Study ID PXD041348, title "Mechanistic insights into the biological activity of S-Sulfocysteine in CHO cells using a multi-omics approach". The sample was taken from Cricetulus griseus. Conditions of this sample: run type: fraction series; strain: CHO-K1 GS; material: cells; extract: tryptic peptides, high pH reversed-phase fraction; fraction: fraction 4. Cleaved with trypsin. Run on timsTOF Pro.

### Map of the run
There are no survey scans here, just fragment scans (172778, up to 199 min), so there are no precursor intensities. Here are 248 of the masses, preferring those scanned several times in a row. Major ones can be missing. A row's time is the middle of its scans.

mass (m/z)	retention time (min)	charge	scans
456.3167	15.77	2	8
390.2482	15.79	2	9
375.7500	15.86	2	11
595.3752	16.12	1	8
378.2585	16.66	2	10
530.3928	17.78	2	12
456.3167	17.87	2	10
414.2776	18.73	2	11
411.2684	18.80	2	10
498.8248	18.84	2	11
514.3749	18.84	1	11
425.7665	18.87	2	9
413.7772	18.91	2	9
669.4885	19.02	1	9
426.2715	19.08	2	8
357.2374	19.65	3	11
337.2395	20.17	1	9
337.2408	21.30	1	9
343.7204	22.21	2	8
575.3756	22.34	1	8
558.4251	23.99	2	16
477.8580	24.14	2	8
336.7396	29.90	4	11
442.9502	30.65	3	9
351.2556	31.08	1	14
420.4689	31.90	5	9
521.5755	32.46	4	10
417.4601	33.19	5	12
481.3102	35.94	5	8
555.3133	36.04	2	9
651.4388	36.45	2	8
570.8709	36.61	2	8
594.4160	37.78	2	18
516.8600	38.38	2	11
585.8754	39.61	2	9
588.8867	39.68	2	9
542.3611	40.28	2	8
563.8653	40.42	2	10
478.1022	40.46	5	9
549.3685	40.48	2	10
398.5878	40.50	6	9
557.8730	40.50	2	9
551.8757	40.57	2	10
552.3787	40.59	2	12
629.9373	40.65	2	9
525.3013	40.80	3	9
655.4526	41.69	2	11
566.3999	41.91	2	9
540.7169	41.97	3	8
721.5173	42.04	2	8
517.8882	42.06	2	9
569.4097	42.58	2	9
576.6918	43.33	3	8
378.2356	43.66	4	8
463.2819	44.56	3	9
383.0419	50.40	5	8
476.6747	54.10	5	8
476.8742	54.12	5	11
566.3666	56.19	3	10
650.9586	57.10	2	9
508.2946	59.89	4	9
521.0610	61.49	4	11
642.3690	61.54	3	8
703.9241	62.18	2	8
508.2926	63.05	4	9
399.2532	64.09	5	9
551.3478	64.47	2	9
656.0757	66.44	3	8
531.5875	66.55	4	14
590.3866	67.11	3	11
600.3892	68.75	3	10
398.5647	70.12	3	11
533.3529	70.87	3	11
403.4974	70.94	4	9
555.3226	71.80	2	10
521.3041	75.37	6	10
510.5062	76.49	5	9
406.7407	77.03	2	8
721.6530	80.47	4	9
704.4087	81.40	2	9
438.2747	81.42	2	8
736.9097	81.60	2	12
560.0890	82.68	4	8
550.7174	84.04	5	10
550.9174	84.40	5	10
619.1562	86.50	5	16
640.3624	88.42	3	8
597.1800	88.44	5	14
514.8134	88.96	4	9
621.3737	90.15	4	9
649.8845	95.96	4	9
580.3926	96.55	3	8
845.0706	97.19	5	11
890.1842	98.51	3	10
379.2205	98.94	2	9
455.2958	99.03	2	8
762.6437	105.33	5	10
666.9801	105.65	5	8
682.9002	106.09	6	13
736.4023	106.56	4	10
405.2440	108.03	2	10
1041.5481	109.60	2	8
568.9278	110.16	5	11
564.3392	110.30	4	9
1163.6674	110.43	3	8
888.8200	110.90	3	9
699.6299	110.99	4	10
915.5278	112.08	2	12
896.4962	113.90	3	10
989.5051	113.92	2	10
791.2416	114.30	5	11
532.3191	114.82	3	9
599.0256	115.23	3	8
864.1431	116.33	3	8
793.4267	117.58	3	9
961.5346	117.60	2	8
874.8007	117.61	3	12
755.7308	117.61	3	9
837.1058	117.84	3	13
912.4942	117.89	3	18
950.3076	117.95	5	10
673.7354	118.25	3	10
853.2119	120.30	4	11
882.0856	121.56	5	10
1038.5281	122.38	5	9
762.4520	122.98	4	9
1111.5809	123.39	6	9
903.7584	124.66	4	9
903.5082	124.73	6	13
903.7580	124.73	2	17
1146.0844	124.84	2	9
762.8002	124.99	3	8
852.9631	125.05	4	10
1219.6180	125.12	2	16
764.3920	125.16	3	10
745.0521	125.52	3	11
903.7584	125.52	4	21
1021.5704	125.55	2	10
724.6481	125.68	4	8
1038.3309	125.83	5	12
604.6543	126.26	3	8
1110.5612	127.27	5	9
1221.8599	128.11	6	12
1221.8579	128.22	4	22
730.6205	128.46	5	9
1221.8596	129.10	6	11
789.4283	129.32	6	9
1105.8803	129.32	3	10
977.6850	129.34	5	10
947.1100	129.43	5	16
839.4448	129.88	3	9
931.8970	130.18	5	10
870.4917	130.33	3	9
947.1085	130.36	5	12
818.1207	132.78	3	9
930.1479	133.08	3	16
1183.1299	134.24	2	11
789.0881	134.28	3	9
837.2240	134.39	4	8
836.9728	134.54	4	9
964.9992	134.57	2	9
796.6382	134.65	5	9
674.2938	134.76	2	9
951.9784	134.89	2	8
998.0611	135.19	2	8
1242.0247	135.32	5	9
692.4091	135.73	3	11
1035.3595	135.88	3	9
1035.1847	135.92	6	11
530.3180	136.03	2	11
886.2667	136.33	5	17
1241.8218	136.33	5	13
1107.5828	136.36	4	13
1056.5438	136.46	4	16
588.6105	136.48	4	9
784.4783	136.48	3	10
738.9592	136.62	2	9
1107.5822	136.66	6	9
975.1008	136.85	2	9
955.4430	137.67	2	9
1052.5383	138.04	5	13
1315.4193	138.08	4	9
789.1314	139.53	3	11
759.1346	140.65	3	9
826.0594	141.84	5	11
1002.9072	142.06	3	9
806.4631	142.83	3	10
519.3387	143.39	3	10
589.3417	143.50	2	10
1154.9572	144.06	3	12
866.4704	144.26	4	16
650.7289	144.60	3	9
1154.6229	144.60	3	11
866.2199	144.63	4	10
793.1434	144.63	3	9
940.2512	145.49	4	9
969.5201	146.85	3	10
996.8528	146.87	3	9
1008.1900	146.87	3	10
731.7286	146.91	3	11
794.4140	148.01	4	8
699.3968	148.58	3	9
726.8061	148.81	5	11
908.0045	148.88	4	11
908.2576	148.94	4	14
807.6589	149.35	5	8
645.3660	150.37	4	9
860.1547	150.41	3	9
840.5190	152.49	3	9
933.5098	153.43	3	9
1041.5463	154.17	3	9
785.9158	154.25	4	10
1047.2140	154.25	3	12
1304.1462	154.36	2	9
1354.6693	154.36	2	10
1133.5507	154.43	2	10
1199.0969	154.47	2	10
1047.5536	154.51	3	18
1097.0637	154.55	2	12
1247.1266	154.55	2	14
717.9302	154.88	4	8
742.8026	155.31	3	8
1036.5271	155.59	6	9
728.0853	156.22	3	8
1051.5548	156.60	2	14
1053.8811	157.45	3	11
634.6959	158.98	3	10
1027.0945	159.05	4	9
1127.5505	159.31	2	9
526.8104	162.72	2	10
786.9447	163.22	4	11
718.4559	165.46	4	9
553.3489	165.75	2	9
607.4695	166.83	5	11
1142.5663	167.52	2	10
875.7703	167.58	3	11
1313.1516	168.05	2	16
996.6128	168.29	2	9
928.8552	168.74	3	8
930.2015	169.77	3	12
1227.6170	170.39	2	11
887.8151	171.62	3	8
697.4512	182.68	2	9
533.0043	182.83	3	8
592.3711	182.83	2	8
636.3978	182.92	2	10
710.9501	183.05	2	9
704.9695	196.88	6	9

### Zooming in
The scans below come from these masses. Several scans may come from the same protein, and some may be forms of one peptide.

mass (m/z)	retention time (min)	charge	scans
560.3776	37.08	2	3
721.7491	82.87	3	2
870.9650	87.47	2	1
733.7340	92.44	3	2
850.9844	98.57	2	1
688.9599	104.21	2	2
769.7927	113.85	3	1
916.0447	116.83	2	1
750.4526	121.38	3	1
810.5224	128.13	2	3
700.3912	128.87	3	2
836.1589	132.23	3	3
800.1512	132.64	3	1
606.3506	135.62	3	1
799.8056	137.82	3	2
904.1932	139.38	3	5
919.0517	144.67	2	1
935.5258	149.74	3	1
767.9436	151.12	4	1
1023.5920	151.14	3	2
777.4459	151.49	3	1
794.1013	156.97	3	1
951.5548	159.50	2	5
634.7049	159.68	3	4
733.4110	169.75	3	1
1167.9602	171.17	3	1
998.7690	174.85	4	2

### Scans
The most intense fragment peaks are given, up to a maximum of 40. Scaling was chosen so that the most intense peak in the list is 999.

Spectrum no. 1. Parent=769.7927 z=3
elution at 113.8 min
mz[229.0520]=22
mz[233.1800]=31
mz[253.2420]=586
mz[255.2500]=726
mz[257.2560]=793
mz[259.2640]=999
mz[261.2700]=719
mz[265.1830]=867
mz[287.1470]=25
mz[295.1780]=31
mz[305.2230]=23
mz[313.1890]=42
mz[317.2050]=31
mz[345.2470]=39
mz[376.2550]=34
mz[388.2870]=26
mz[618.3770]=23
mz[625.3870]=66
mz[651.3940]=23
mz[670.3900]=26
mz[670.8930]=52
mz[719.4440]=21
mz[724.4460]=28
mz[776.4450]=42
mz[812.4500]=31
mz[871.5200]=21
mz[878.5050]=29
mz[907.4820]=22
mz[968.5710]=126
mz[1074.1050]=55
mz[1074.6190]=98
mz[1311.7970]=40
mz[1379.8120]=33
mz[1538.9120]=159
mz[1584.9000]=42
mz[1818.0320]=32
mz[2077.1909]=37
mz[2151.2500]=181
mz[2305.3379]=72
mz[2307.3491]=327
Peak annotations: 625.3870 is y3 +SSK[TMTpro]; 724.4460 is y4 +V; 871.5200 is y5 +F; 968.5710 is y6 +P; 376.2550 is b1 +[TMTpro]-A; 618.3770 is b3 +LE; 776.4450 is b5 +AS; 907.4820 is b6 +M; 670.3900 is b7^2 +K[TMTpro]; 2307.3491 is precursor
Candidate: [TMTpro]-ALEASMK[TMTpro]PFVSSK[TMTpro]
Assignment confidence: strong
Source protein: Enoyl-[acyl-carrier-protein] reductase, mitochondrial (Mecr, G3H1X7)

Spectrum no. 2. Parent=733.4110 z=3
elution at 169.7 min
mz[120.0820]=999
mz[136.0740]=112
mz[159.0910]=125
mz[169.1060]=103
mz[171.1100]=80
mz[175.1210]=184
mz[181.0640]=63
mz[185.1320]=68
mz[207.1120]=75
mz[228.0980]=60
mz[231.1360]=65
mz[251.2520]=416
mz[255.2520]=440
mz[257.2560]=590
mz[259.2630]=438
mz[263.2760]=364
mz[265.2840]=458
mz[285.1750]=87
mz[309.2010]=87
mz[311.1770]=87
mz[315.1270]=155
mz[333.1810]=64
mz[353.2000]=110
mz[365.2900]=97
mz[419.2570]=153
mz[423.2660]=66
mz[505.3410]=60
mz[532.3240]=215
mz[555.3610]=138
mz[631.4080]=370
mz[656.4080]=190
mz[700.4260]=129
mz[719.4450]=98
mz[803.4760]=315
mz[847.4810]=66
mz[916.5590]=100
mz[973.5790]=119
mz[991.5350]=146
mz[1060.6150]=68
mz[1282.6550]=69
Peak annotations: 175.1210 is y1 +R; 555.3610 is y5; 656.4080 is y6 +T; 803.4760 is y7 +F; 916.5590 is y8 +L; 973.5790 is y9 +G; 1060.6150 is y10 +S; 419.2570 is b1 +[TMTpro]-N; 631.4080 is b3 +IV; 847.4810 is b5 +SE; 991.5350 is b7 +SG; 1282.6550 is b10 +FSG; 700.4260 is b4-H2O; 120.0820 is imm F
Candidate: [TMTpro]-NIVSESGFSGLFTGLIPR
Assignment confidence: very strong
Source protein: Mitochondrial glutathione transporter SLC25A40 (Slc25a40, G3HRX6)

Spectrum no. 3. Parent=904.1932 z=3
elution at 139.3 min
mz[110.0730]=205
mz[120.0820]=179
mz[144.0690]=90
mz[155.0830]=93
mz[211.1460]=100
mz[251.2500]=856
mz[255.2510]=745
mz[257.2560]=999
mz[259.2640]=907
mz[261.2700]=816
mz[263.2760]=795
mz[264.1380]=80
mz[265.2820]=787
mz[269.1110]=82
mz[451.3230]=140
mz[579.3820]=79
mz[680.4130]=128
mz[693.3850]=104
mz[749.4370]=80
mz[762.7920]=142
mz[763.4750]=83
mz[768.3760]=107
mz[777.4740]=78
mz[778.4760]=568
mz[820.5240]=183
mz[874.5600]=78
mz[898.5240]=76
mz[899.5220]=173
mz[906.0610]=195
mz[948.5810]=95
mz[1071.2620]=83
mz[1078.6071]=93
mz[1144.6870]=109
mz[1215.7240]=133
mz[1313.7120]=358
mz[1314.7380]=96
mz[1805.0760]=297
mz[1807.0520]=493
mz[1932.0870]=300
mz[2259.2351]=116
Peak annotations: 451.3230 is y1 +K[TMTpro]; 579.3820 is y2 +Q; 820.5240 is y4 +QL; 948.5810 is y5 +Q; 1313.7120 is y8 +PMH; 749.4370 is y10^2 +AL; 778.4760 is b4; 898.5240 is precursor-NH3^3; 110.0730 is imm H; 120.0820 is imm F
Candidate: [TMTpro]-FINVPPQIALPMHQQLQK[TMTpro]
Assignment confidence: strong
Source protein: BRCA2 and CDKN1A-interacting protein (Bccip, G3IGN7)

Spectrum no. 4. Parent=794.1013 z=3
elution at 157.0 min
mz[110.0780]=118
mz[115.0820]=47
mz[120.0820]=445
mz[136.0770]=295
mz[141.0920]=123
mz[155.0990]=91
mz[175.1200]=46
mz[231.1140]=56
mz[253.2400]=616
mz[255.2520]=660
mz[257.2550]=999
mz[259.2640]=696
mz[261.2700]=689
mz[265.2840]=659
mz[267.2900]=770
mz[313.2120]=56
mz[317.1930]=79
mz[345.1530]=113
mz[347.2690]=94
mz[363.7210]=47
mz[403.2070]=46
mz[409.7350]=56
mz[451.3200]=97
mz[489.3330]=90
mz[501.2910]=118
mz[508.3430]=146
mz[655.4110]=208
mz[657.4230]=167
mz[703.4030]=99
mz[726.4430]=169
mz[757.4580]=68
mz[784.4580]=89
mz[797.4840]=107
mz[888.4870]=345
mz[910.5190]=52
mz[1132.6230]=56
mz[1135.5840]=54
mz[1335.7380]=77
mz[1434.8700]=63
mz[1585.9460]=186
Peak annotations: 451.3200 is y1 +K[TMTpro]; 508.3430 is y2 +G; 655.4110 is y3 +F; 784.4580 is y4 +E; 1135.5840 is y7 +STY; 489.3330 is b2 +[TMTpro]-IA; 657.4230 is b4 +PA; 888.4870 is b6 +C[Carbamidomethyl]A; 1132.6230 is b8 +IM; 120.0820 is imm F; 136.0770 is imm Y
Candidate: [TMTpro]-IAPAC[Carbamidomethyl]AIMISTYEFGK[TMTpro]
Assignment confidence: very strong
Source protein: Mitochondrial glutathione transporter SLC25A40 (Slc25a40, G3HRX6)

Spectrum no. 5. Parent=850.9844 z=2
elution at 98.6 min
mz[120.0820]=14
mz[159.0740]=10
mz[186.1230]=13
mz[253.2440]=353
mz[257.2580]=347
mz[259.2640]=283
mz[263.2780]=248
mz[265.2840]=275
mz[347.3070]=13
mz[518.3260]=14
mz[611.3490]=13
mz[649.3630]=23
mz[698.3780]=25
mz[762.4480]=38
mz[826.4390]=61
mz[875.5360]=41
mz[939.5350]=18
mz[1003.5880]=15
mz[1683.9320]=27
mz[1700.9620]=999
Peak annotations: 611.3490 is y2 +C[Carbamidomethyl]K[TMTpro]; 698.3780 is y3 +S; 826.4390 is y4 +Q; 939.5350 is y5 +I; 518.3260 is b2 +[TMTpro]-NV; 649.3630 is b3 +M; 762.4480 is b4 +L; 875.5360 is b5 +I; 1003.5880 is b6 +Q; 1700.9620 is precursor
Candidate: [TMTpro]-NVMLIQSC[Carbamidomethyl]K[TMTpro]
Assignment confidence: strong
Source protein: CCN family member 1 (A0A8C2MGV3)

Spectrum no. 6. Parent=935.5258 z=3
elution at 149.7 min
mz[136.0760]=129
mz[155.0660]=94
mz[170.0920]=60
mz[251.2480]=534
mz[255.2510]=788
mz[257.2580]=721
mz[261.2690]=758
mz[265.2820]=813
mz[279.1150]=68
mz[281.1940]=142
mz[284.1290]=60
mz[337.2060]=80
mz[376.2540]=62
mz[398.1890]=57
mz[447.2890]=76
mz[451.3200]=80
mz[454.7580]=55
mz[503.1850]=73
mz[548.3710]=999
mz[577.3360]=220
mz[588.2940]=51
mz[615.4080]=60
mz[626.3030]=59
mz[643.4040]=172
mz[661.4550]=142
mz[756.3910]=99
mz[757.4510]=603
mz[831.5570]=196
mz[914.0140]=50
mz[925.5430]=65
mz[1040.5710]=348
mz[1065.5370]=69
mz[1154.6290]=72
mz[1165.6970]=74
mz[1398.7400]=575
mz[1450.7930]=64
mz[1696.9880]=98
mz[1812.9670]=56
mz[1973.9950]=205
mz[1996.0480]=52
Peak annotations: 451.3200 is y1 +K[TMTpro]; 548.3710 is y2 +P; 661.4550 is y3 +L; 831.5570 is y5 +GL; 1165.6970 is y8 +GNY; 376.2540 is b1 +[TMTpro]-A; 447.2890 is b2 +A; 643.4040 is b4 +PV; 757.4510 is b5 +N; 925.5430 is b7 +PA; 1040.5710 is b8 +D; 1398.7400 is b11 +INM; 1973.9950 is b16; 136.0760 is imm Y
Candidate: [TMTpro]-AAPVNPADINMIQGNYGLLPK[TMTpro]
Assignment confidence: very strong
Source protein: Enoyl-[acyl-carrier-protein] reductase, mitochondrial (Mecr, G3H1X7)

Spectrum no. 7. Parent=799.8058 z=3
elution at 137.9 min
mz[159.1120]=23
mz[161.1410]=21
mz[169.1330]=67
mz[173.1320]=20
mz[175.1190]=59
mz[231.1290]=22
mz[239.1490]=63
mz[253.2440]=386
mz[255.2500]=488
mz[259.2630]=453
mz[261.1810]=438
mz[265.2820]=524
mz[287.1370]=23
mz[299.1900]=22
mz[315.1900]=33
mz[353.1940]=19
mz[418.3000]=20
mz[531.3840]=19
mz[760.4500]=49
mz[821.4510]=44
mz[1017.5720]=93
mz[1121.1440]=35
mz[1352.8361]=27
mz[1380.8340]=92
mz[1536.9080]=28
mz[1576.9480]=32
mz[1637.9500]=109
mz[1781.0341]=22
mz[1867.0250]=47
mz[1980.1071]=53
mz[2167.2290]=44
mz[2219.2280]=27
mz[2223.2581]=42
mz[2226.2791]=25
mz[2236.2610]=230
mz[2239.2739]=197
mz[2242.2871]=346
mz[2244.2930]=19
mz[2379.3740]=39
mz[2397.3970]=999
Peak annotations: 175.1190 is y1 +R; 821.4510 is y7; 1017.5720 is y9 +PV; 1536.9080 is y11 +SK[TMTpro]; 1637.9500 is y12 +T; 1867.0250 is y14 +ND; 1980.1071 is y15 +L; 418.3000 is b1 +[TMTpro]-L; 531.3840 is b2 +L; 760.4500 is b4 +ND; 1380.8340 is b7 +TSK[TMTpro]; 1576.9480 is b9 +PV; 1781.0341 is b11 +GF; 287.1370 is y2-NH3; 1352.8361 is a7; 2397.3970 is precursor
Candidate: [TMTpro]-LLNDTSK[TMTpro]PVGFLLSER
Assignment confidence: strong
Source protein: BRCA2 and CDKN1A-interacting protein (Bccip, G3IGN7)

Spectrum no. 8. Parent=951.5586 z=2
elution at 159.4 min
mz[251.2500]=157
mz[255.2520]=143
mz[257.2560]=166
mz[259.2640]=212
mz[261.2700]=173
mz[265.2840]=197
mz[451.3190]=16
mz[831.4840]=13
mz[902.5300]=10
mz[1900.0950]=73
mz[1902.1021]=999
Peak annotations: 451.3190 is y1 +K[TMTpro]; 831.4840 is b6; 902.5300 is b7 +A; 1902.1021 is precursor
Candidate: [TMTpro]-GGELGLAMASFLK[TMTpro]
Assignment confidence: strong
Source protein: Acyl-coenzyme A thioesterase 1 (A0A8C2LW48)

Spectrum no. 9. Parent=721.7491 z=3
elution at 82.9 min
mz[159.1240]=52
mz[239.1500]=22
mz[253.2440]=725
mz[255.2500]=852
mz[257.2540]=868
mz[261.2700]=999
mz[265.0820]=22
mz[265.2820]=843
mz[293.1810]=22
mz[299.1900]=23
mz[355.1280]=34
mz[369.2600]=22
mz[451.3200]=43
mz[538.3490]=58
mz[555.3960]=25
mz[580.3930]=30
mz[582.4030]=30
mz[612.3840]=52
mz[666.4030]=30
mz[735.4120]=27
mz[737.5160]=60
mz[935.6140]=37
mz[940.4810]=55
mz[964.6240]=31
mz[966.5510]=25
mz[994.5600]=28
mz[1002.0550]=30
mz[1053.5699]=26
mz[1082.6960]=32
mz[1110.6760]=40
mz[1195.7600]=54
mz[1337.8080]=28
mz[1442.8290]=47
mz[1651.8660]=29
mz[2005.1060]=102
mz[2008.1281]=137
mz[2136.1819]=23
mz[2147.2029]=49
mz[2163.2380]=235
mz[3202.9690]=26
Peak annotations: 451.3200 is y1 +K[TMTpro]; 538.3490 is y2 +S; 666.4030 is y3 +Q; 940.4810 is y5 +NC[Carbamidomethyl]; 1053.5699 is y6 +I; 737.5160 is b1 +[TMTpro]-K[TMTpro]; 369.2600 is b1^2; 1110.6760 is b4 +PEF; 612.3840 is b5^2 +I; 1337.8080 is b6 +N; 935.6140 is a3; 2163.2380 is precursor
Candidate: [TMTpro]-K[TMTpro]PEFINC[Carbamidomethyl]QSK[TMTpro]
Assignment confidence: strong
Source protein: Syntaxin-binding protein 6 (Stxbp6, A0A8C2M9F6)

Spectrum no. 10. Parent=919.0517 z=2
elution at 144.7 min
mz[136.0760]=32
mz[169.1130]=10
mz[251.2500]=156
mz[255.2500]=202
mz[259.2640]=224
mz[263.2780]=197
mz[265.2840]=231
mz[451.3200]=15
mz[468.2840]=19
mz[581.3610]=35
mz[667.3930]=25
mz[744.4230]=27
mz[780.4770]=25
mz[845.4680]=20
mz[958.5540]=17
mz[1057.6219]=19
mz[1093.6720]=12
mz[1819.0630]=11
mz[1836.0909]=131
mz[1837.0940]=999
Peak annotations: 451.3200 is y1 +K[TMTpro]; 667.3930 is y3 +TD; 780.4770 is y4 +I; 1093.6720 is y7 +TLV; 581.3610 is b2 +[TMTpro]-YL; 744.4230 is b3 +Y; 845.4680 is b4 +T; 958.5540 is b5 +L; 1057.6219 is b6 +V; 1837.0940 is precursor; 136.0760 is imm Y
Candidate: [TMTpro]-YLYTLVITDK[TMTpro]
Assignment confidence: strong
Source protein: Large ribosomal subunit protein eL38 (Rpl38, A0A8C2MKH5)

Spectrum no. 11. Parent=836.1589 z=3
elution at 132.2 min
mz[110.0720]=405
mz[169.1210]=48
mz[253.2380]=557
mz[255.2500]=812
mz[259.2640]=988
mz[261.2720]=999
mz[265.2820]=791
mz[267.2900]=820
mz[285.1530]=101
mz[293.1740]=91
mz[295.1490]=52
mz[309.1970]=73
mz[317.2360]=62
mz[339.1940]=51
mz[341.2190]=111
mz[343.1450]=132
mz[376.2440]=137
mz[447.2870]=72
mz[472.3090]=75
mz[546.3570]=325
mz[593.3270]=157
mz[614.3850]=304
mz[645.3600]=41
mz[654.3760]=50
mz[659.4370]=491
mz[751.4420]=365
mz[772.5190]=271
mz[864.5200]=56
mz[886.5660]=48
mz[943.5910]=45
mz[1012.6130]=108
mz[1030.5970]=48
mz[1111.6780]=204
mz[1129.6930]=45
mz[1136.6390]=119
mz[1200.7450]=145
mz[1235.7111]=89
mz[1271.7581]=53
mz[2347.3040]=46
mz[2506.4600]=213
Peak annotations: 614.3850 is y2 +YK[TMTpro]; 751.4420 is y3 +H; 864.5200 is y4 +I; 1136.6390 is y7 +GNT; 1235.7111 is y8 +V; 654.3760 is y16^3; 1030.5970 is y17^2 +V; 447.2870 is b2 +[TMTpro]-AA; 546.3570 is b3 +V; 659.4370 is b4 +I; 772.5190 is b5 +I; 886.5660 is b6 +N; 943.5910 is b7 +G; 1129.6930 is b9 +SV; 1200.7450 is b10 +A; 1271.7581 is b11 +A; 645.3600 is y9-NH3^2; 1012.6130 is b8-H2O; 1111.6780 is b9-H2O; 2506.4600 is precursor; 285.1530 is int ING; 341.2190 is int IIN; 110.0720 is imm H
Candidate: [TMTpro]-AAVIINGSVAAVGNTIHYK[TMTpro]
Assignment confidence: very strong
Source protein: Acyl-coenzyme A thioesterase 1 (A0A8C2LW48)

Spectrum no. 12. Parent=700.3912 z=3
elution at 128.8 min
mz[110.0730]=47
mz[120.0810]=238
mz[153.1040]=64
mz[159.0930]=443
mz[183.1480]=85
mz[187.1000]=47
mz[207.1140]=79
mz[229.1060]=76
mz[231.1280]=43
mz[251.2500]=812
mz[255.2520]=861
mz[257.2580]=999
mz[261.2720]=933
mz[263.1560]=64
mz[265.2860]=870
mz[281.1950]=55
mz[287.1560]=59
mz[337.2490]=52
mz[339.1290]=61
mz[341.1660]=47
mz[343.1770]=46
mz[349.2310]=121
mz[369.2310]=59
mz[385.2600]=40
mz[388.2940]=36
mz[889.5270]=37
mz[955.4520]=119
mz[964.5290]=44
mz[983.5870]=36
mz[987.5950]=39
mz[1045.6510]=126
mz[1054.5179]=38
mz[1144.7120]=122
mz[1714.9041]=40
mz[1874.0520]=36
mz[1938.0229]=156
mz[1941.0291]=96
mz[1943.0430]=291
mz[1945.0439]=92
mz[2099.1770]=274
Peak annotations: 385.2600 is y3 +PLR; 1045.6510 is y6 +PMK[TMTpro]; 1144.7120 is y7 +V; 955.4520 is b5; 1054.5179 is b6 +V; 1714.9041 is b9 +PMK[TMTpro]; 120.0810 is imm F; 159.0930 is imm W
Candidate: [TMTpro]-WSFDDVPMK[TMTpro]PLR
Assignment confidence: strong
Source protein: BRCA2 and CDKN1A-interacting protein (Bccip, G3IGN7)

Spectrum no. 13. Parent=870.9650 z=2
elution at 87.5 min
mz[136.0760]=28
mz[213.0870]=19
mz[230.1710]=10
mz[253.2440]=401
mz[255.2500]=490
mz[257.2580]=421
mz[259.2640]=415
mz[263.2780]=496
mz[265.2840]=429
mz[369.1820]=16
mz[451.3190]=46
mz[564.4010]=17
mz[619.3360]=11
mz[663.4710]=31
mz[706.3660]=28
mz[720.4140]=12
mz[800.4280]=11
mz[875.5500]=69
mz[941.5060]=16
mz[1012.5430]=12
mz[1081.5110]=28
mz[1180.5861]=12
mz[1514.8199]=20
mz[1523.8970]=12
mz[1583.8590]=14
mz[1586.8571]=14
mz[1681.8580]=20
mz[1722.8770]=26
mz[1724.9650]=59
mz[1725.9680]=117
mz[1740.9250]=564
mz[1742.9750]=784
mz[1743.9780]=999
Peak annotations: 451.3190 is y1 +K[TMTpro]; 941.5060 is y6; 1012.5430 is y7 +A; 800.4280 is b4; 1740.9250 is precursor; 136.0760 is imm Y
Candidate: [TMTpro]-FNYAGC[Carbamidomethyl]SSVK[TMTpro]
Assignment confidence: strong
Source protein: CCN family member 1 (A0A8C2MGV3)

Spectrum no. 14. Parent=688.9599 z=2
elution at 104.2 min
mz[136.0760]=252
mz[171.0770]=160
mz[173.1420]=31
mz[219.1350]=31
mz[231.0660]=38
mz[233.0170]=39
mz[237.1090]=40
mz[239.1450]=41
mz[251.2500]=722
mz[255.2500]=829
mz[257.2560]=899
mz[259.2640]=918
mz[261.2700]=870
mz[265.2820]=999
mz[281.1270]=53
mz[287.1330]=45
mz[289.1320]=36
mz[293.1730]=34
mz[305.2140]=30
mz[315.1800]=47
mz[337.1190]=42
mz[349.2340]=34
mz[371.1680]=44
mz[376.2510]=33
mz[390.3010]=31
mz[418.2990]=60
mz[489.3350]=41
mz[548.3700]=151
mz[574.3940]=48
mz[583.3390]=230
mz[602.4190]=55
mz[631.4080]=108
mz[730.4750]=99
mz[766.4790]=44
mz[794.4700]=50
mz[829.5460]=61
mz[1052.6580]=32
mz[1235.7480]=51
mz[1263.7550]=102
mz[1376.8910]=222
Peak annotations: 548.3700 is y2 +PK[TMTpro]; 376.2510 is b1 +[TMTpro]-A; 489.3350 is b2 +L; 602.4190 is b3 +I; 730.4750 is b4 +Q; 829.5460 is b5 +V; 305.2140 is cleaved tag
Candidate: [TMTpro]-ALIQVPK[TMTpro]
Assignment confidence: strong
Source protein: Enoyl-[acyl-carrier-protein] reductase, mitochondrial (Mecr, G3H1X7)

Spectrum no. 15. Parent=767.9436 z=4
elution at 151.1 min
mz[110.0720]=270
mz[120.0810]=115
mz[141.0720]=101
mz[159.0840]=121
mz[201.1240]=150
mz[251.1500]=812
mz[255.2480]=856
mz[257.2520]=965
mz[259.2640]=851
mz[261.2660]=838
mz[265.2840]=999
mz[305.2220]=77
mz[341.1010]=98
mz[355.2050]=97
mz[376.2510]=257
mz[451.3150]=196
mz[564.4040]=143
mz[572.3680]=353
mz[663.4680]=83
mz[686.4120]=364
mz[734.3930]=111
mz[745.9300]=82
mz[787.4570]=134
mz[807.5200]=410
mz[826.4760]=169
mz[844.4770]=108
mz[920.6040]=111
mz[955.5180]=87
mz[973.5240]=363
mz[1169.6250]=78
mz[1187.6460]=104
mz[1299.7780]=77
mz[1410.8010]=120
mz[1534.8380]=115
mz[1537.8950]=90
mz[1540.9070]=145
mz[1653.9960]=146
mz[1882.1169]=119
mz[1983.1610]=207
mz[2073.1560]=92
Peak annotations: 451.3150 is y1 +K[TMTpro]; 564.4040 is y2 +I; 663.4680 is y3 +V; 807.5200 is y5 +GS; 920.6040 is y6 +I; 1299.7780 is y9 +QNH; 1540.9070 is y11 +IQ; 1653.9960 is y12 +L; 1882.1169 is y14 +DL; 1983.1610 is y15 +T; 376.2510 is b1 +[TMTpro]-A; 572.3680 is b3 +PV; 686.4120 is b4 +N; 787.4570 is b5 +T; 844.4770 is b6 +G; 973.5240 is b7 +E; 1187.6460 is b9 +LT; 1410.8010 is y10-NH3; 826.4760 is b6-H2O; 955.5180 is b7-H2O; 1169.6250 is b9-H2O; 110.0720 is imm H
Candidate: [TMTpro]-APVNTGELTDLLIQQNHIGSVIK[TMTpro]
Assignment confidence: very strong
Source protein: BRCA2 and CDKN1A-interacting protein (Bccip, G3IGN7)

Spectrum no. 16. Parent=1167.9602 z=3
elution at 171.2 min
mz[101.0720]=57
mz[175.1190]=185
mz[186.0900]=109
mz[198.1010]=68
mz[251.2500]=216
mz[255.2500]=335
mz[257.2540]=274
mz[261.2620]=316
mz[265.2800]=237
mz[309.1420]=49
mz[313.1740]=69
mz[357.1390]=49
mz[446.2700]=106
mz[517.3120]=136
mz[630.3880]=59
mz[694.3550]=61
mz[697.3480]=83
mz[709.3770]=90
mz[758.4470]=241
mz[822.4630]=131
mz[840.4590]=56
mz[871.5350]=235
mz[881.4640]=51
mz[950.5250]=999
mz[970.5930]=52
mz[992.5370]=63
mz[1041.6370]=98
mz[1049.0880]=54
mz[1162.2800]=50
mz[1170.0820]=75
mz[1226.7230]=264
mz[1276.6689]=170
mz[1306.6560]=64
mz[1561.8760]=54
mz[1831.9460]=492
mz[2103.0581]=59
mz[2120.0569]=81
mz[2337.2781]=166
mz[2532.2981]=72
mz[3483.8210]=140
Peak annotations: 175.1190 is y1 +R; 446.2700 is y4 +SAL; 517.3120 is y5 +A; 630.3880 is y6 +I; 758.4470 is y7 +Q; 871.5350 is y8 +I; 970.5930 is y9 +V; 1041.6370 is y10 +A; 1226.7230 is y12 +GQ; 992.5370 is y20^2; 1049.0880 is y21^2 +I; 1276.6689 is y26^2; 709.3770 is b3 +[TMTpro]-FEQ; 822.4630 is b4 +L; 950.5250 is b5 +Q; 1306.6560 is b9; 1831.9460 is b14; 2120.0569 is b17 +SNS; 2532.2981 is b22; 2103.0581 is b17-NH3; 1162.2800 is precursor-NH3^3; 357.1390 is int PGDS; 101.0720 is imm Q
Candidate: [TMTpro]-FEQLQPGDSVIQNASNSGVGQAVIQIASALR
Assignment confidence: very strong
Source protein: Enoyl-[acyl-carrier-protein] reductase, mitochondrial (Mecr, G3H1X7)

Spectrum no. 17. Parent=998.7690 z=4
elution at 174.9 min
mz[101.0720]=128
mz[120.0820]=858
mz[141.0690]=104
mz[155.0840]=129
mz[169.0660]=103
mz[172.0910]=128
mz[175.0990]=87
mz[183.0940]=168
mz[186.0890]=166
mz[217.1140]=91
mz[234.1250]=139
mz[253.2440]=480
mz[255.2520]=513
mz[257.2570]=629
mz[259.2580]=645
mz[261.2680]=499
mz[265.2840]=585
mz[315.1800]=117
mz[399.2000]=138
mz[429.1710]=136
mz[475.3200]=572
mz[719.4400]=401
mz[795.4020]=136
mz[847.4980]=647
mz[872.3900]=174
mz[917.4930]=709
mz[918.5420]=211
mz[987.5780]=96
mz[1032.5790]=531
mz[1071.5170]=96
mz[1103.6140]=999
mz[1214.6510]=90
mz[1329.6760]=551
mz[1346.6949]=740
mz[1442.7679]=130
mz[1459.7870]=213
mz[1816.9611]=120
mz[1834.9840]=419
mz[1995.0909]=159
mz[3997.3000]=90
Peak annotations: 795.4020 is b4; 1071.5170 is b6 +FE; 101.0720 is imm Q; 120.0820 is imm F
Candidate: [TMTpro]-MLMDFEQLQPGDSVIQNASNSGVGQAVIQIASALR
Assignment confidence: weak
Source protein: Enoyl-[acyl-carrier-protein] reductase, mitochondrial (Mecr, G3H1X7), if the peptide is right

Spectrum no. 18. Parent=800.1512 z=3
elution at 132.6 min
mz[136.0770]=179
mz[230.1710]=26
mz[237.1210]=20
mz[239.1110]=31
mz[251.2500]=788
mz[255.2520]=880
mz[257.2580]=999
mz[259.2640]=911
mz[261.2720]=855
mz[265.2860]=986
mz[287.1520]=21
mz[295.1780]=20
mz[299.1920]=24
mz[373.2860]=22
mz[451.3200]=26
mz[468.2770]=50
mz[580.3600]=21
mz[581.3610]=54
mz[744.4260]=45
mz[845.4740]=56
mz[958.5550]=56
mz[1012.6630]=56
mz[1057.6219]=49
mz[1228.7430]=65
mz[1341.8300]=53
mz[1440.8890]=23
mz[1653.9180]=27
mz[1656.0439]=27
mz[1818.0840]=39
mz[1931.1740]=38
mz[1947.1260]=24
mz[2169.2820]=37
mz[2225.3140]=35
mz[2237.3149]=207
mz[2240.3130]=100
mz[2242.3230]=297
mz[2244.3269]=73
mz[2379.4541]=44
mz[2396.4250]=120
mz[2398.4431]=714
Relative to scan 10, the neutral mass is about 561.34 Da heavier. The peaks in common include that scan's b2, b3, b4, b5, b6 and y1. Shifted by that mass: that scan's y3 to 1228.7430 (y5 here), y4 to 1341.8300 (y6 here).
Peak annotations: 451.3200 is y1 +K[TMTpro]; 580.3600 is y2 +E; 1012.6630 is y3 +K[TMTpro]; 1228.7430 is y5 +TD; 1341.8300 is y6 +I; 1440.8890 is y7 +V; 1818.0840 is y10 +YTL; 1931.1740 is y11 +L; 468.2770 is b1 +[TMTpro]-Y; 581.3610 is b2 +L; 744.4260 is b3 +Y; 845.4740 is b4 +T; 958.5550 is b5 +L; 1057.6219 is b6 +V; 2398.4431 is precursor; 136.0770 is imm Y
Candidate: [TMTpro]-YLYTLVITDK[TMTpro]EK[TMTpro]
Assignment confidence: strong
Source protein: Large ribosomal subunit protein eL38 (Rpl38, A0A8C2MKH5)

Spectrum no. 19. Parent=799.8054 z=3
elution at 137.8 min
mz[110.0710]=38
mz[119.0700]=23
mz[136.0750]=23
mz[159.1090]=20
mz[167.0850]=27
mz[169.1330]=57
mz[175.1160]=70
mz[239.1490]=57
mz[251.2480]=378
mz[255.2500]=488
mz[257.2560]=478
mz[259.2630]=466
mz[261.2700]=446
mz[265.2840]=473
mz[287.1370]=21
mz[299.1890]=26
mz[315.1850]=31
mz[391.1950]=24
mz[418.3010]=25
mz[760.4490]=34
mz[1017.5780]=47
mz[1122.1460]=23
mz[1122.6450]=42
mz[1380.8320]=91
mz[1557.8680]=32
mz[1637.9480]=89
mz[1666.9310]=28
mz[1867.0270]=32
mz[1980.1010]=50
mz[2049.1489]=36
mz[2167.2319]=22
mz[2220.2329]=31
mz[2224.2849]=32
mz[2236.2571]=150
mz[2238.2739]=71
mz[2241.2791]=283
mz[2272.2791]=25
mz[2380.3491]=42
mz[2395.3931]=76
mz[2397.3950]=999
The same precursor as scan 7 and at about the same time. The peaks in common include that scan's b1, b4, b7, y1, y9, y12, y14 and y15.
Peak annotations: 175.1160 is y1 +R; 391.1950 is y3 +SE; 1017.5780 is y9; 1637.9480 is y12 +TSK[TMTpro]; 1867.0270 is y14 +ND; 1980.1010 is y15 +L; 418.3010 is b1 +[TMTpro]-L; 760.4490 is b4 +LND; 1380.8320 is b7 +TSK[TMTpro]; 287.1370 is y2-NH3; 2397.3950 is precursor
Candidate: [TMTpro]-LLNDTSK[TMTpro]PVGFLLSER
Assignment confidence: strong
Source protein: BRCA2 and CDKN1A-interacting protein (Bccip, G3IGN7)

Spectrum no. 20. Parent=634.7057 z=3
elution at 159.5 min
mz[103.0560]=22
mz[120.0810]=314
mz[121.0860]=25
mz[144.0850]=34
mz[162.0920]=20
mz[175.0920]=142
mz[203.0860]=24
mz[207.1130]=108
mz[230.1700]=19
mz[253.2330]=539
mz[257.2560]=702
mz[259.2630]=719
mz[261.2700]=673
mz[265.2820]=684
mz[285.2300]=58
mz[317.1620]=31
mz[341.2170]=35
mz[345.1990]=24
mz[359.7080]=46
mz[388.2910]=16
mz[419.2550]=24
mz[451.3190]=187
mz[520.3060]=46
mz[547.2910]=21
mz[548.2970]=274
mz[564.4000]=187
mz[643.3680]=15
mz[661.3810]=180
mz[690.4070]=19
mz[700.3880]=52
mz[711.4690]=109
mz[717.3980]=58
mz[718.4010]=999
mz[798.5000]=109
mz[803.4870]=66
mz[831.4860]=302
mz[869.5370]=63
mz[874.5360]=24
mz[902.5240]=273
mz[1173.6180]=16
Same neutral mass as scan 8, in a different charge state and at about the same time. Recurring here: that scan's b6, b7 and y1.
Peak annotations: 451.3190 is y1 +K[TMTpro]; 564.4000 is y2 +L; 711.4690 is y3 +F; 798.5000 is y4 +S; 869.5370 is y5 +A; 419.2550 is b2 +[TMTpro]-GG; 548.2970 is b3 +E; 661.3810 is b4 +L; 718.4010 is b5 +G; 831.4860 is b6 +L; 902.5240 is b7 +A; 643.3680 is b4-H2O; 700.3880 is b5-H2O; 1173.6180 is b10-H2O; 520.3060 is a3; 690.4070 is a5; 803.4870 is a6; 203.0860 is int AM; 120.0810 is imm F; 121.0860 is imm F iso1
Candidate: [TMTpro]-GGELGLAMASFLK[TMTpro]
Assignment confidence: very strong
Source protein: Acyl-coenzyme A thioesterase 1 (A0A8C2LW48)

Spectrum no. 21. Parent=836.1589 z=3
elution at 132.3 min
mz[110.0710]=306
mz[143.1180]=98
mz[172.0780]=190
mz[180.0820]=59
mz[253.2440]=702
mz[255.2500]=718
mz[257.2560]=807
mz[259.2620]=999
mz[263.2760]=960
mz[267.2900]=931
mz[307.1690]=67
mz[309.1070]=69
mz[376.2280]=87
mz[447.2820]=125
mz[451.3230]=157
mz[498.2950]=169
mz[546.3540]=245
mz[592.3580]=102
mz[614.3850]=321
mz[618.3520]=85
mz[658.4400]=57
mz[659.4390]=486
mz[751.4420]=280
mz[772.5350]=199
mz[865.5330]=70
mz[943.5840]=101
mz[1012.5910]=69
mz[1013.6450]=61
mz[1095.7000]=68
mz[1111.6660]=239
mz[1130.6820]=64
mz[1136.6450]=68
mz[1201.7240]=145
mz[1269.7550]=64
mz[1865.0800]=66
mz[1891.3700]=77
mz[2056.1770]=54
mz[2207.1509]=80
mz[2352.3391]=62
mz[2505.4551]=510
The same precursor as scan 11 and at about the same time. Shared peaks include scan 11's b2, b3, b4, b5, b7, y2, y3 and y7.
Peak annotations: 451.3230 is y1 +K[TMTpro]; 614.3850 is y2 +Y; 751.4420 is y3 +H; 376.2280 is y3^2; 1136.6450 is y7; 618.3520 is y8^2 +V; 447.2820 is b2 +[TMTpro]-AA; 546.3540 is b3 +V; 659.4390 is b4 +I; 772.5350 is b5 +I; 943.5840 is b7 +NG; 2056.1770 is b18; 1012.5910 is b8-H2O; 1111.6660 is b9-H2O; 110.0710 is imm H
Candidate: [TMTpro]-AAVIINGSVAAVGNTIHYK[TMTpro]
Assignment confidence: very strong
Source protein: Acyl-coenzyme A thioesterase 1 (A0A8C2LW48)

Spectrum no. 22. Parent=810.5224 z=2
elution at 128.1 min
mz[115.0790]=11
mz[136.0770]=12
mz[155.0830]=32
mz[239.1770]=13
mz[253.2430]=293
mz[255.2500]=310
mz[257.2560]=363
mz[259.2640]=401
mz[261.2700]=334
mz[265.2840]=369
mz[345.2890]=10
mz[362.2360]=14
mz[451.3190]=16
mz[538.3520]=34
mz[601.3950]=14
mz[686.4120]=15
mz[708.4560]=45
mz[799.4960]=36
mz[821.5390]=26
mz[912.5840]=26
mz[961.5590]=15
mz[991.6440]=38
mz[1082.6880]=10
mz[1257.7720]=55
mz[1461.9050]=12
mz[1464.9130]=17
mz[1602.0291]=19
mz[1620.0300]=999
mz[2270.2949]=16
Peak annotations: 451.3190 is y1 +K[TMTpro]; 538.3520 is y2 +S; 708.4560 is y4 +GI; 821.5390 is y5 +L; 991.6440 is y7 +GL; 362.2360 is b1 +[TMTpro]-G; 686.4120 is b5; 799.4960 is b6 +L; 912.5840 is b7 +L; 1082.6880 is b9 +GI; 1620.0300 is precursor
Candidate: [TMTpro]-GPGIGLLGISK[TMTpro]
Assignment confidence: strong
Source protein: Acyl-coenzyme A thioesterase 1 (A0A8C2LW48)

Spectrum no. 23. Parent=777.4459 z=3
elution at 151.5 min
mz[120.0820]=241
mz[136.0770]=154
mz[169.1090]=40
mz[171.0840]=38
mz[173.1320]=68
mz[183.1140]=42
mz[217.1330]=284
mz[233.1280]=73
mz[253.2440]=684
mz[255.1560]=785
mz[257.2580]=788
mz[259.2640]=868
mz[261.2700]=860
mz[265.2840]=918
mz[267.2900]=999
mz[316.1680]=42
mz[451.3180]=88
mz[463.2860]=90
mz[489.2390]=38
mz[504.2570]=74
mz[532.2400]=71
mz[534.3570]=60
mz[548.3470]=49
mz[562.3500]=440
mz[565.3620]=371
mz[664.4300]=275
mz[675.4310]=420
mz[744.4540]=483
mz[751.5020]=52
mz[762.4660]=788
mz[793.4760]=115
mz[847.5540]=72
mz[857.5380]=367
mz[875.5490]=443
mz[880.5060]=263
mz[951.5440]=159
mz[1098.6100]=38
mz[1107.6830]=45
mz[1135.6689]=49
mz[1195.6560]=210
Peak annotations: 451.3180 is y1 +K[TMTpro]; 565.3620 is y2 +N; 664.4300 is y3 +V; 793.4760 is y4 +E; 880.5060 is y5 +S; 951.5440 is y6 +A; 1098.6100 is y7 +F; 1195.6560 is y8 +P; 463.2860 is b2 +[TMTpro]-AS; 562.3500 is b3 +V; 675.4310 is b4 +I; 762.4660 is b5 +S; 875.5490 is b6 +L; 1135.6689 is b8 +PY; 744.4540 is b5-H2O; 857.5380 is b6-H2O; 534.3570 is a3; 847.5540 is a6; 532.2400 is int PFASE; 120.0820 is imm F; 136.0770 is imm Y
Candidate: [TMTpro]-ASVISLPYPFASEVNK[TMTpro]
Assignment confidence: very strong
Source protein: Large ribosomal subunit protein uL1m (LOC100760353, A0A9J7EZS7)

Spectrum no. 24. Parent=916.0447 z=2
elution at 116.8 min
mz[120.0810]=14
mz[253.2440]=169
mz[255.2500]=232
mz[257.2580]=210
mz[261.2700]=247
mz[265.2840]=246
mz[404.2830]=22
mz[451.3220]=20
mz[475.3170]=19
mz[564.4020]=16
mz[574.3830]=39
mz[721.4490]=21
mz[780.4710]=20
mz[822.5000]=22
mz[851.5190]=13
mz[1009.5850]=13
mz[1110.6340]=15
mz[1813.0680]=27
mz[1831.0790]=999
Peak annotations: 451.3220 is y1 +K[TMTpro]; 564.4020 is y2 +I; 780.4710 is y4 +SE; 851.5190 is y5 +A; 1009.5850 is y7 +GT; 1110.6340 is y8 +T; 404.2830 is b1 +[TMTpro]-V; 475.3170 is b2 +A; 574.3830 is b3 +V; 721.4490 is b4 +F; 822.5000 is b5 +T; 1831.0790 is precursor; 120.0810 is imm F
Candidate: [TMTpro]-VAVFTGTASEIK[TMTpro]
Assignment confidence: strong
Source protein: Large ribosomal subunit protein uL1m (LOC100760353, A0A9J7EZS7)

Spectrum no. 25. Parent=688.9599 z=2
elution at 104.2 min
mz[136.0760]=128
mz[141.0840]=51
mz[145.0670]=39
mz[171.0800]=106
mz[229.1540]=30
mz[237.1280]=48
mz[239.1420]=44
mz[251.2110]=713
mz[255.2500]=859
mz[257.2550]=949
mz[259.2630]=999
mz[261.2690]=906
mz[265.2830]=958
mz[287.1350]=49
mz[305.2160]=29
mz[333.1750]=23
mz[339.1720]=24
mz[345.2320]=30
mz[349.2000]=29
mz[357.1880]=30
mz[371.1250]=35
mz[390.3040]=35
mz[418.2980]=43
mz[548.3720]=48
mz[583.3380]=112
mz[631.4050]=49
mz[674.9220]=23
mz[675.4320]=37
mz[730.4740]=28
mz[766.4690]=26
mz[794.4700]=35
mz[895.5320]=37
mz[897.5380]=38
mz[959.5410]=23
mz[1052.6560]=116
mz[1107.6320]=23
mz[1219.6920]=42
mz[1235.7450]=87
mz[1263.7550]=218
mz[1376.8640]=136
Peak annotations: 548.3720 is y2 +PK[TMTpro]; 730.4740 is b4; 305.2160 is cleaved tag
Candidate: [TMTpro]-ALIQVPK[TMTpro]
Assignment confidence: strong
Source protein: Enoyl-[acyl-carrier-protein] reductase, mitochondrial (Mecr, G3H1X7)

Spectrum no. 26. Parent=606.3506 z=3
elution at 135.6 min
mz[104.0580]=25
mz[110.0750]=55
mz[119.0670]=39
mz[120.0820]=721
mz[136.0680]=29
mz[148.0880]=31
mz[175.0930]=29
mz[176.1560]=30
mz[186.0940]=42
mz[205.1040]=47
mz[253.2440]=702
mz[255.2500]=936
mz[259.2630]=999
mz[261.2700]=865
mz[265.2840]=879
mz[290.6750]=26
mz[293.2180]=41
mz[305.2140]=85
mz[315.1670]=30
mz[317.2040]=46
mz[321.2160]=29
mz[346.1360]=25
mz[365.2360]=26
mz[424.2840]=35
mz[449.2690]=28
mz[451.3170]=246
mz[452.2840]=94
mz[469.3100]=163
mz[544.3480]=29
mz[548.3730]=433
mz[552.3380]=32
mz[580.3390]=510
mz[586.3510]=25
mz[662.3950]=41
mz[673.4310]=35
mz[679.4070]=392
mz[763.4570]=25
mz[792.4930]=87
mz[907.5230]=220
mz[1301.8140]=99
Peak annotations: 451.3170 is y1 +K[TMTpro]; 548.3730 is y2 +P; 763.4570 is y4 +TN; 452.2840 is b1 +[TMTpro]-F; 580.3390 is b2 +Q; 679.4070 is b3 +V; 792.4930 is b4 +L; 907.5230 is b5 +D; 662.3950 is b3-NH3; 424.2840 is a1; 552.3380 is a2; 120.0820 is imm F; 305.2140 is cleaved tag
Candidate: [TMTpro]-FQVLDFTNPK[TMTpro]
Assignment confidence: very strong
Source protein: Large ribosomal subunit protein uL1m (LOC100760353, A0A9J7EZS7)

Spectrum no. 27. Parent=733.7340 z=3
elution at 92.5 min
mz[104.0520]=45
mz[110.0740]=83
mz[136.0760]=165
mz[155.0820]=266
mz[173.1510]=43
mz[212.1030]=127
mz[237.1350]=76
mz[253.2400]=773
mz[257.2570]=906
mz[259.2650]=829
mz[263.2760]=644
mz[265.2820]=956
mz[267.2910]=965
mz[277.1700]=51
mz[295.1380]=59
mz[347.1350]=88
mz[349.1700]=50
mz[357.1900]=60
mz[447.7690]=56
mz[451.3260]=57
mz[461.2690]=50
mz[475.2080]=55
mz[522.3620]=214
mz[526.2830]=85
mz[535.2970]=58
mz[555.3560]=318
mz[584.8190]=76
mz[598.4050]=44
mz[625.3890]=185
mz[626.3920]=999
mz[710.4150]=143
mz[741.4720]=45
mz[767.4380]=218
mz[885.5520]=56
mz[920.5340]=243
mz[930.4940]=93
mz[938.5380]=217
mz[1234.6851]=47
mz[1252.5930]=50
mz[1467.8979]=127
Peak annotations: 451.3260 is y1 +K[TMTpro]; 522.3620 is y2 +A; 710.4150 is y4 +GM; 767.4380 is y5 +G; 930.4940 is y6 +Y; 555.3560 is b2 +[TMTpro]-HL; 626.3920 is b3 +A; 938.5380 is b7; 535.2970 is b8^2 +M; 584.8190 is b9^2 +V; 920.5340 is b7-H2O; 526.2830 is b8-H2O^2; 598.4050 is a3; 212.1030 is int PGG; 347.1350 is int GGTM; 104.0520 is imm M; 110.0740 is imm H; 136.0760 is imm Y
Candidate: [TMTpro]-HLAPGGTMVTYGGMAK[TMTpro]
Assignment confidence: very strong
Source protein: Enoyl-[acyl-carrier-protein] reductase, mitochondrial (Mecr, G3H1X7)

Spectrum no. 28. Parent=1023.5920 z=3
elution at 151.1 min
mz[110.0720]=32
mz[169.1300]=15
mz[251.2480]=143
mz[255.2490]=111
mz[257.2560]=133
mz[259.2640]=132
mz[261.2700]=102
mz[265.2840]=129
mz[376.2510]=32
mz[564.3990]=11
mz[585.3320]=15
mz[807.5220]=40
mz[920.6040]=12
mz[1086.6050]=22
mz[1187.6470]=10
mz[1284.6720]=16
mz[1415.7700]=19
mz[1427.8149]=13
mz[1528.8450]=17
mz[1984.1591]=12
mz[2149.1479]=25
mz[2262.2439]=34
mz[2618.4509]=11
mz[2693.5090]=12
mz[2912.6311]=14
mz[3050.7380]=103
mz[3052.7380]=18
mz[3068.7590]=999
The same neutral mass as scan 15, at another charge and at about the same time. The peaks in common include that scan's b1, b9, y2, y5 and y6.
Peak annotations: 564.3990 is y2 +IK[TMTpro]; 807.5220 is y5 +GSV; 920.6040 is y6 +I; 1427.8149 is y10; 2693.5090 is y22; 376.2510 is b1 +[TMTpro]-A; 1086.6050 is b8; 1187.6470 is b9 +T; 1415.7700 is b11 +DL; 1528.8450 is b12 +L; 2149.1479 is b17; 2262.2439 is b18 +I; 2618.4509 is b22; 1284.6720 is b10-H2O; 3068.7590 is precursor; 110.0720 is imm H
Candidate: [TMTpro]-APVNTGELTDLLIQQNHIGSVIK[TMTpro]
Assignment confidence: strong
Source protein: BRCA2 and CDKN1A-interacting protein (Bccip, G3IGN7)

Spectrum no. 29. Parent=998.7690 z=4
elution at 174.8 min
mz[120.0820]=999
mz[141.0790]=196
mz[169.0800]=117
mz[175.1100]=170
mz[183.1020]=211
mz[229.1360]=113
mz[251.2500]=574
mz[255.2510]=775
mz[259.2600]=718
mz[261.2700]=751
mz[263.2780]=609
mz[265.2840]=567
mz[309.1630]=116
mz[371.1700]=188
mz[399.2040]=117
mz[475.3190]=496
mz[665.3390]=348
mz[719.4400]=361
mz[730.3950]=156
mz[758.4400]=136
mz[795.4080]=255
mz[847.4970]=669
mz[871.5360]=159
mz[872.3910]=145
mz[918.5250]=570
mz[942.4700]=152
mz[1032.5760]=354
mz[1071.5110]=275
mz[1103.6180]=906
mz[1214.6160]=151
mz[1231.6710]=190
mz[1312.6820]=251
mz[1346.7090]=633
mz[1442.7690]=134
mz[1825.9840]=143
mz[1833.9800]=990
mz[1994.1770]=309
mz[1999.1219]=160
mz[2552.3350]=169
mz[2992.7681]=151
Peak annotations: 758.4400 is y7; 871.5360 is y8 +I; 2552.3350 is y26; 795.4080 is b4; 942.4700 is b5 +F; 1071.5110 is b6 +E; 120.0820 is imm F
Candidate: [TMTpro]-MLMDFEQLQPGDSVIQNASNSGVGQAVIQIASALR
Assignment confidence: weak
Source protein: Enoyl-[acyl-carrier-protein] reductase, mitochondrial (Mecr, G3H1X7), if the peptide is right

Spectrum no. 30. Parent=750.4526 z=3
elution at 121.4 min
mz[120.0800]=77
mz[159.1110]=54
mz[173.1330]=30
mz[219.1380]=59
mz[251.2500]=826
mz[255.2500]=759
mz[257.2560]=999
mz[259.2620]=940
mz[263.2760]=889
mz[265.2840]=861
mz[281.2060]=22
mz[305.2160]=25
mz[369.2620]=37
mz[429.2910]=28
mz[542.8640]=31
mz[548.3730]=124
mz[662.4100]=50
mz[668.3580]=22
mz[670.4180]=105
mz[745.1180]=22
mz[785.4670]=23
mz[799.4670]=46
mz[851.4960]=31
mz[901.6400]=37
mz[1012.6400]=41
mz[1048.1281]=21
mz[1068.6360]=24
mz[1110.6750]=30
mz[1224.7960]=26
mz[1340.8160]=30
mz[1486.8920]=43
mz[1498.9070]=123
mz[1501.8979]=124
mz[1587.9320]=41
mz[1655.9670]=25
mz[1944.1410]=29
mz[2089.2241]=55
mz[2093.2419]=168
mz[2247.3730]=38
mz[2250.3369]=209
Against scan 26, the neutral mass is about 432.31 Da heavier. Recurring here: that scan's y2. Moved by the same mass: that scan's b2 to 1012.6400 (b3 here), b4 to 1224.7960 (b5 here).
Peak annotations: 548.3730 is y2 +PK[TMTpro]; 662.4100 is y3 +N; 369.2620 is b1^2 +[TMTpro]-K[TMTpro]; 1012.6400 is b3 +FQ; 1224.7960 is b5 +VL; 670.4180 is b6^2 +D; 1486.8920 is b7 +F; 1587.9320 is b8 +T; 851.4960 is b9^2 +N; 785.4670 is b8-H2O^2; 120.0800 is imm F; 305.2160 is cleaved tag
Candidate: [TMTpro]-K[TMTpro]FQVLDFTNPK[TMTpro]
Assignment confidence: strong
Source protein: Large ribosomal subunit protein uL1m (LOC100760353, A0A9J7EZS7)

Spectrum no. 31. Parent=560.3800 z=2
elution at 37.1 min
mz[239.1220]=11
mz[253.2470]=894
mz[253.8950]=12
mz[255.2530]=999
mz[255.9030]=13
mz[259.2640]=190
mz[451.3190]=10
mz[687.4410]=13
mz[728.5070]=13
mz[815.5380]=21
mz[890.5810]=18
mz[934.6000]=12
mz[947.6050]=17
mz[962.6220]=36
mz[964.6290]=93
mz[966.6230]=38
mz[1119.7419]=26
Peak annotations: no assignments
Candidate: no confident match

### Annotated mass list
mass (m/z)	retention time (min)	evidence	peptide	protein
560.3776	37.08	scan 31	unlabelled	-
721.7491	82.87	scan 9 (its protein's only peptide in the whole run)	[TMTpro]-K[TMTpro]PEFINC[Carbamidomethyl]QSK[TMTpro]	Stxbp6 (rests on one peptide)
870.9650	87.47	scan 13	[TMTpro]-FNYAGC[Carbamidomethyl]SSVK[TMTpro]	CCN family member 1 (A0A8C2MGV3)
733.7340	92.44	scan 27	[TMTpro]-HLAPGGTMVTYGGMAK[TMTpro]	Mecr
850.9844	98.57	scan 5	[TMTpro]-NVMLIQSC[Carbamidomethyl]K[TMTpro]	CCN family member 1 (A0A8C2MGV3)
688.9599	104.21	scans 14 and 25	[TMTpro]-ALIQVPK[TMTpro]	Mecr
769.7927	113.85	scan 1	[TMTpro]-ALEASMK[TMTpro]PFVSSK[TMTpro]	Mecr
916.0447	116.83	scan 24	[TMTpro]-VAVFTGTASEIK[TMTpro]	Large ribosomal subunit protein uL1m (A0A9J7EZS7)
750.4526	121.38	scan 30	[TMTpro]-K[TMTpro]FQVLDFTNPK[TMTpro]	Large ribosomal subunit protein uL1m (A0A9J7EZS7)
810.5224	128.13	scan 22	[TMTpro]-GPGIGLLGISK[TMTpro]	Acyl-coenzyme A thioesterase 1 (A0A8C2LW48)
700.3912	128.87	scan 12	[TMTpro]-WSFDDVPMK[TMTpro]PLR	Bccip
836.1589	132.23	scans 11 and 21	[TMTpro]-AAVIINGSVAAVGNTIHYK[TMTpro]	Acyl-coenzyme A thioesterase 1 (A0A8C2LW48)
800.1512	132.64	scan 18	[TMTpro]-YLYTLVITDK[TMTpro]EK[TMTpro]	Rpl38
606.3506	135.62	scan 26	[TMTpro]-FQVLDFTNPK[TMTpro]	Large ribosomal subunit protein uL1m (A0A9J7EZS7)
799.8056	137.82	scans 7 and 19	[TMTpro]-LLNDTSK[TMTpro]PVGFLLSER	Bccip
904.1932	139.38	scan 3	[TMTpro]-FINVPPQIALPMHQQLQK[TMTpro]	Bccip
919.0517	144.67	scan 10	[TMTpro]-YLYTLVITDK[TMTpro]	Rpl38
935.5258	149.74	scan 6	[TMTpro]-AAPVNPADINMIQGNYGLLPK[TMTpro]	Mecr
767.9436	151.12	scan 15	[TMTpro]-APVNTGELTDLLIQQNHIGSVIK[TMTpro]	Bccip
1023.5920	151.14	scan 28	[TMTpro]-APVNTGELTDLLIQQNHIGSVIK[TMTpro]	Bccip
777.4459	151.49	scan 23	[TMTpro]-ASVISLPYPFASEVNK[TMTpro]	Large ribosomal subunit protein uL1m (A0A9J7EZS7)
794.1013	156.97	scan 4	[TMTpro]-IAPAC[Carbamidomethyl]AIMISTYEFGK[TMTpro]	Slc25a40
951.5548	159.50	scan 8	[TMTpro]-GGELGLAMASFLK[TMTpro]	Acyl-coenzyme A thioesterase 1 (A0A8C2LW48)
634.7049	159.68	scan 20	[TMTpro]-GGELGLAMASFLK[TMTpro]	Acyl-coenzyme A thioesterase 1 (A0A8C2LW48)
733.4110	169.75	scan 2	[TMTpro]-NIVSESGFSGLFTGLIPR	Slc25a40
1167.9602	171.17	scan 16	[TMTpro]-FEQLQPGDSVIQNASNSGVGQAVIQIASALR	Mecr
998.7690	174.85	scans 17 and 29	[TMTpro]-MLMDFEQLQPGDSVIQNASNSGVGQAVIQIASALR (uncertain)	Mecr, if the peptide is right

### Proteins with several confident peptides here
- Scans 1, 6, 14, 16, 25 and 27: 5 peptides of Enoyl-[acyl-carrier-protein] reductase, mitochondrial (Mecr, G3H1X7). These scans cover residues 79-99, 148-154, 178-208, 275-290 and 356-368 of its 373 residues. Scans 17 and 29 may belong here too.
- Scans 2 and 4: 2 peptides of Mitochondrial glutathione transporter SLC25A40 (Slc25a40, G3HRX6). These scans cover residues 290-307 and 311-326 of its 355 residues.
- Scans 3, 7, 12, 15, 19 and 28: 4 peptides of BRCA2 and CDKN1A-interacting protein (Bccip, G3IGN7). These scans cover residues 84-106, 167-200 and 279-290 of its 313 residues.
- Scans 5 and 13: 2 peptides of CCN family member 1 (A0A8C2MGV3). These scans cover residues 426-435 and 474-482 of its 509 residues.
- Scans 8, 11, 20, 21 and 22: 3 peptides of Acyl-coenzyme A thioesterase 1 (A0A8C2LW48). These scans cover residues 266-289 and 293-311 of its 462 residues.
- Scans 10 and 18: 2 peptides of Large ribosomal subunit protein eL38 (Rpl38, A0A8C2MKH5). These scans cover residues 41-52 of its 70 residues.
- Scans 23, 24, 26 and 30: 4 peptides of Large ribosomal subunit protein uL1m (LOC100760353, A0A9J7EZS7). These scans cover residues 117-127 and 150-177 of its 330 residues.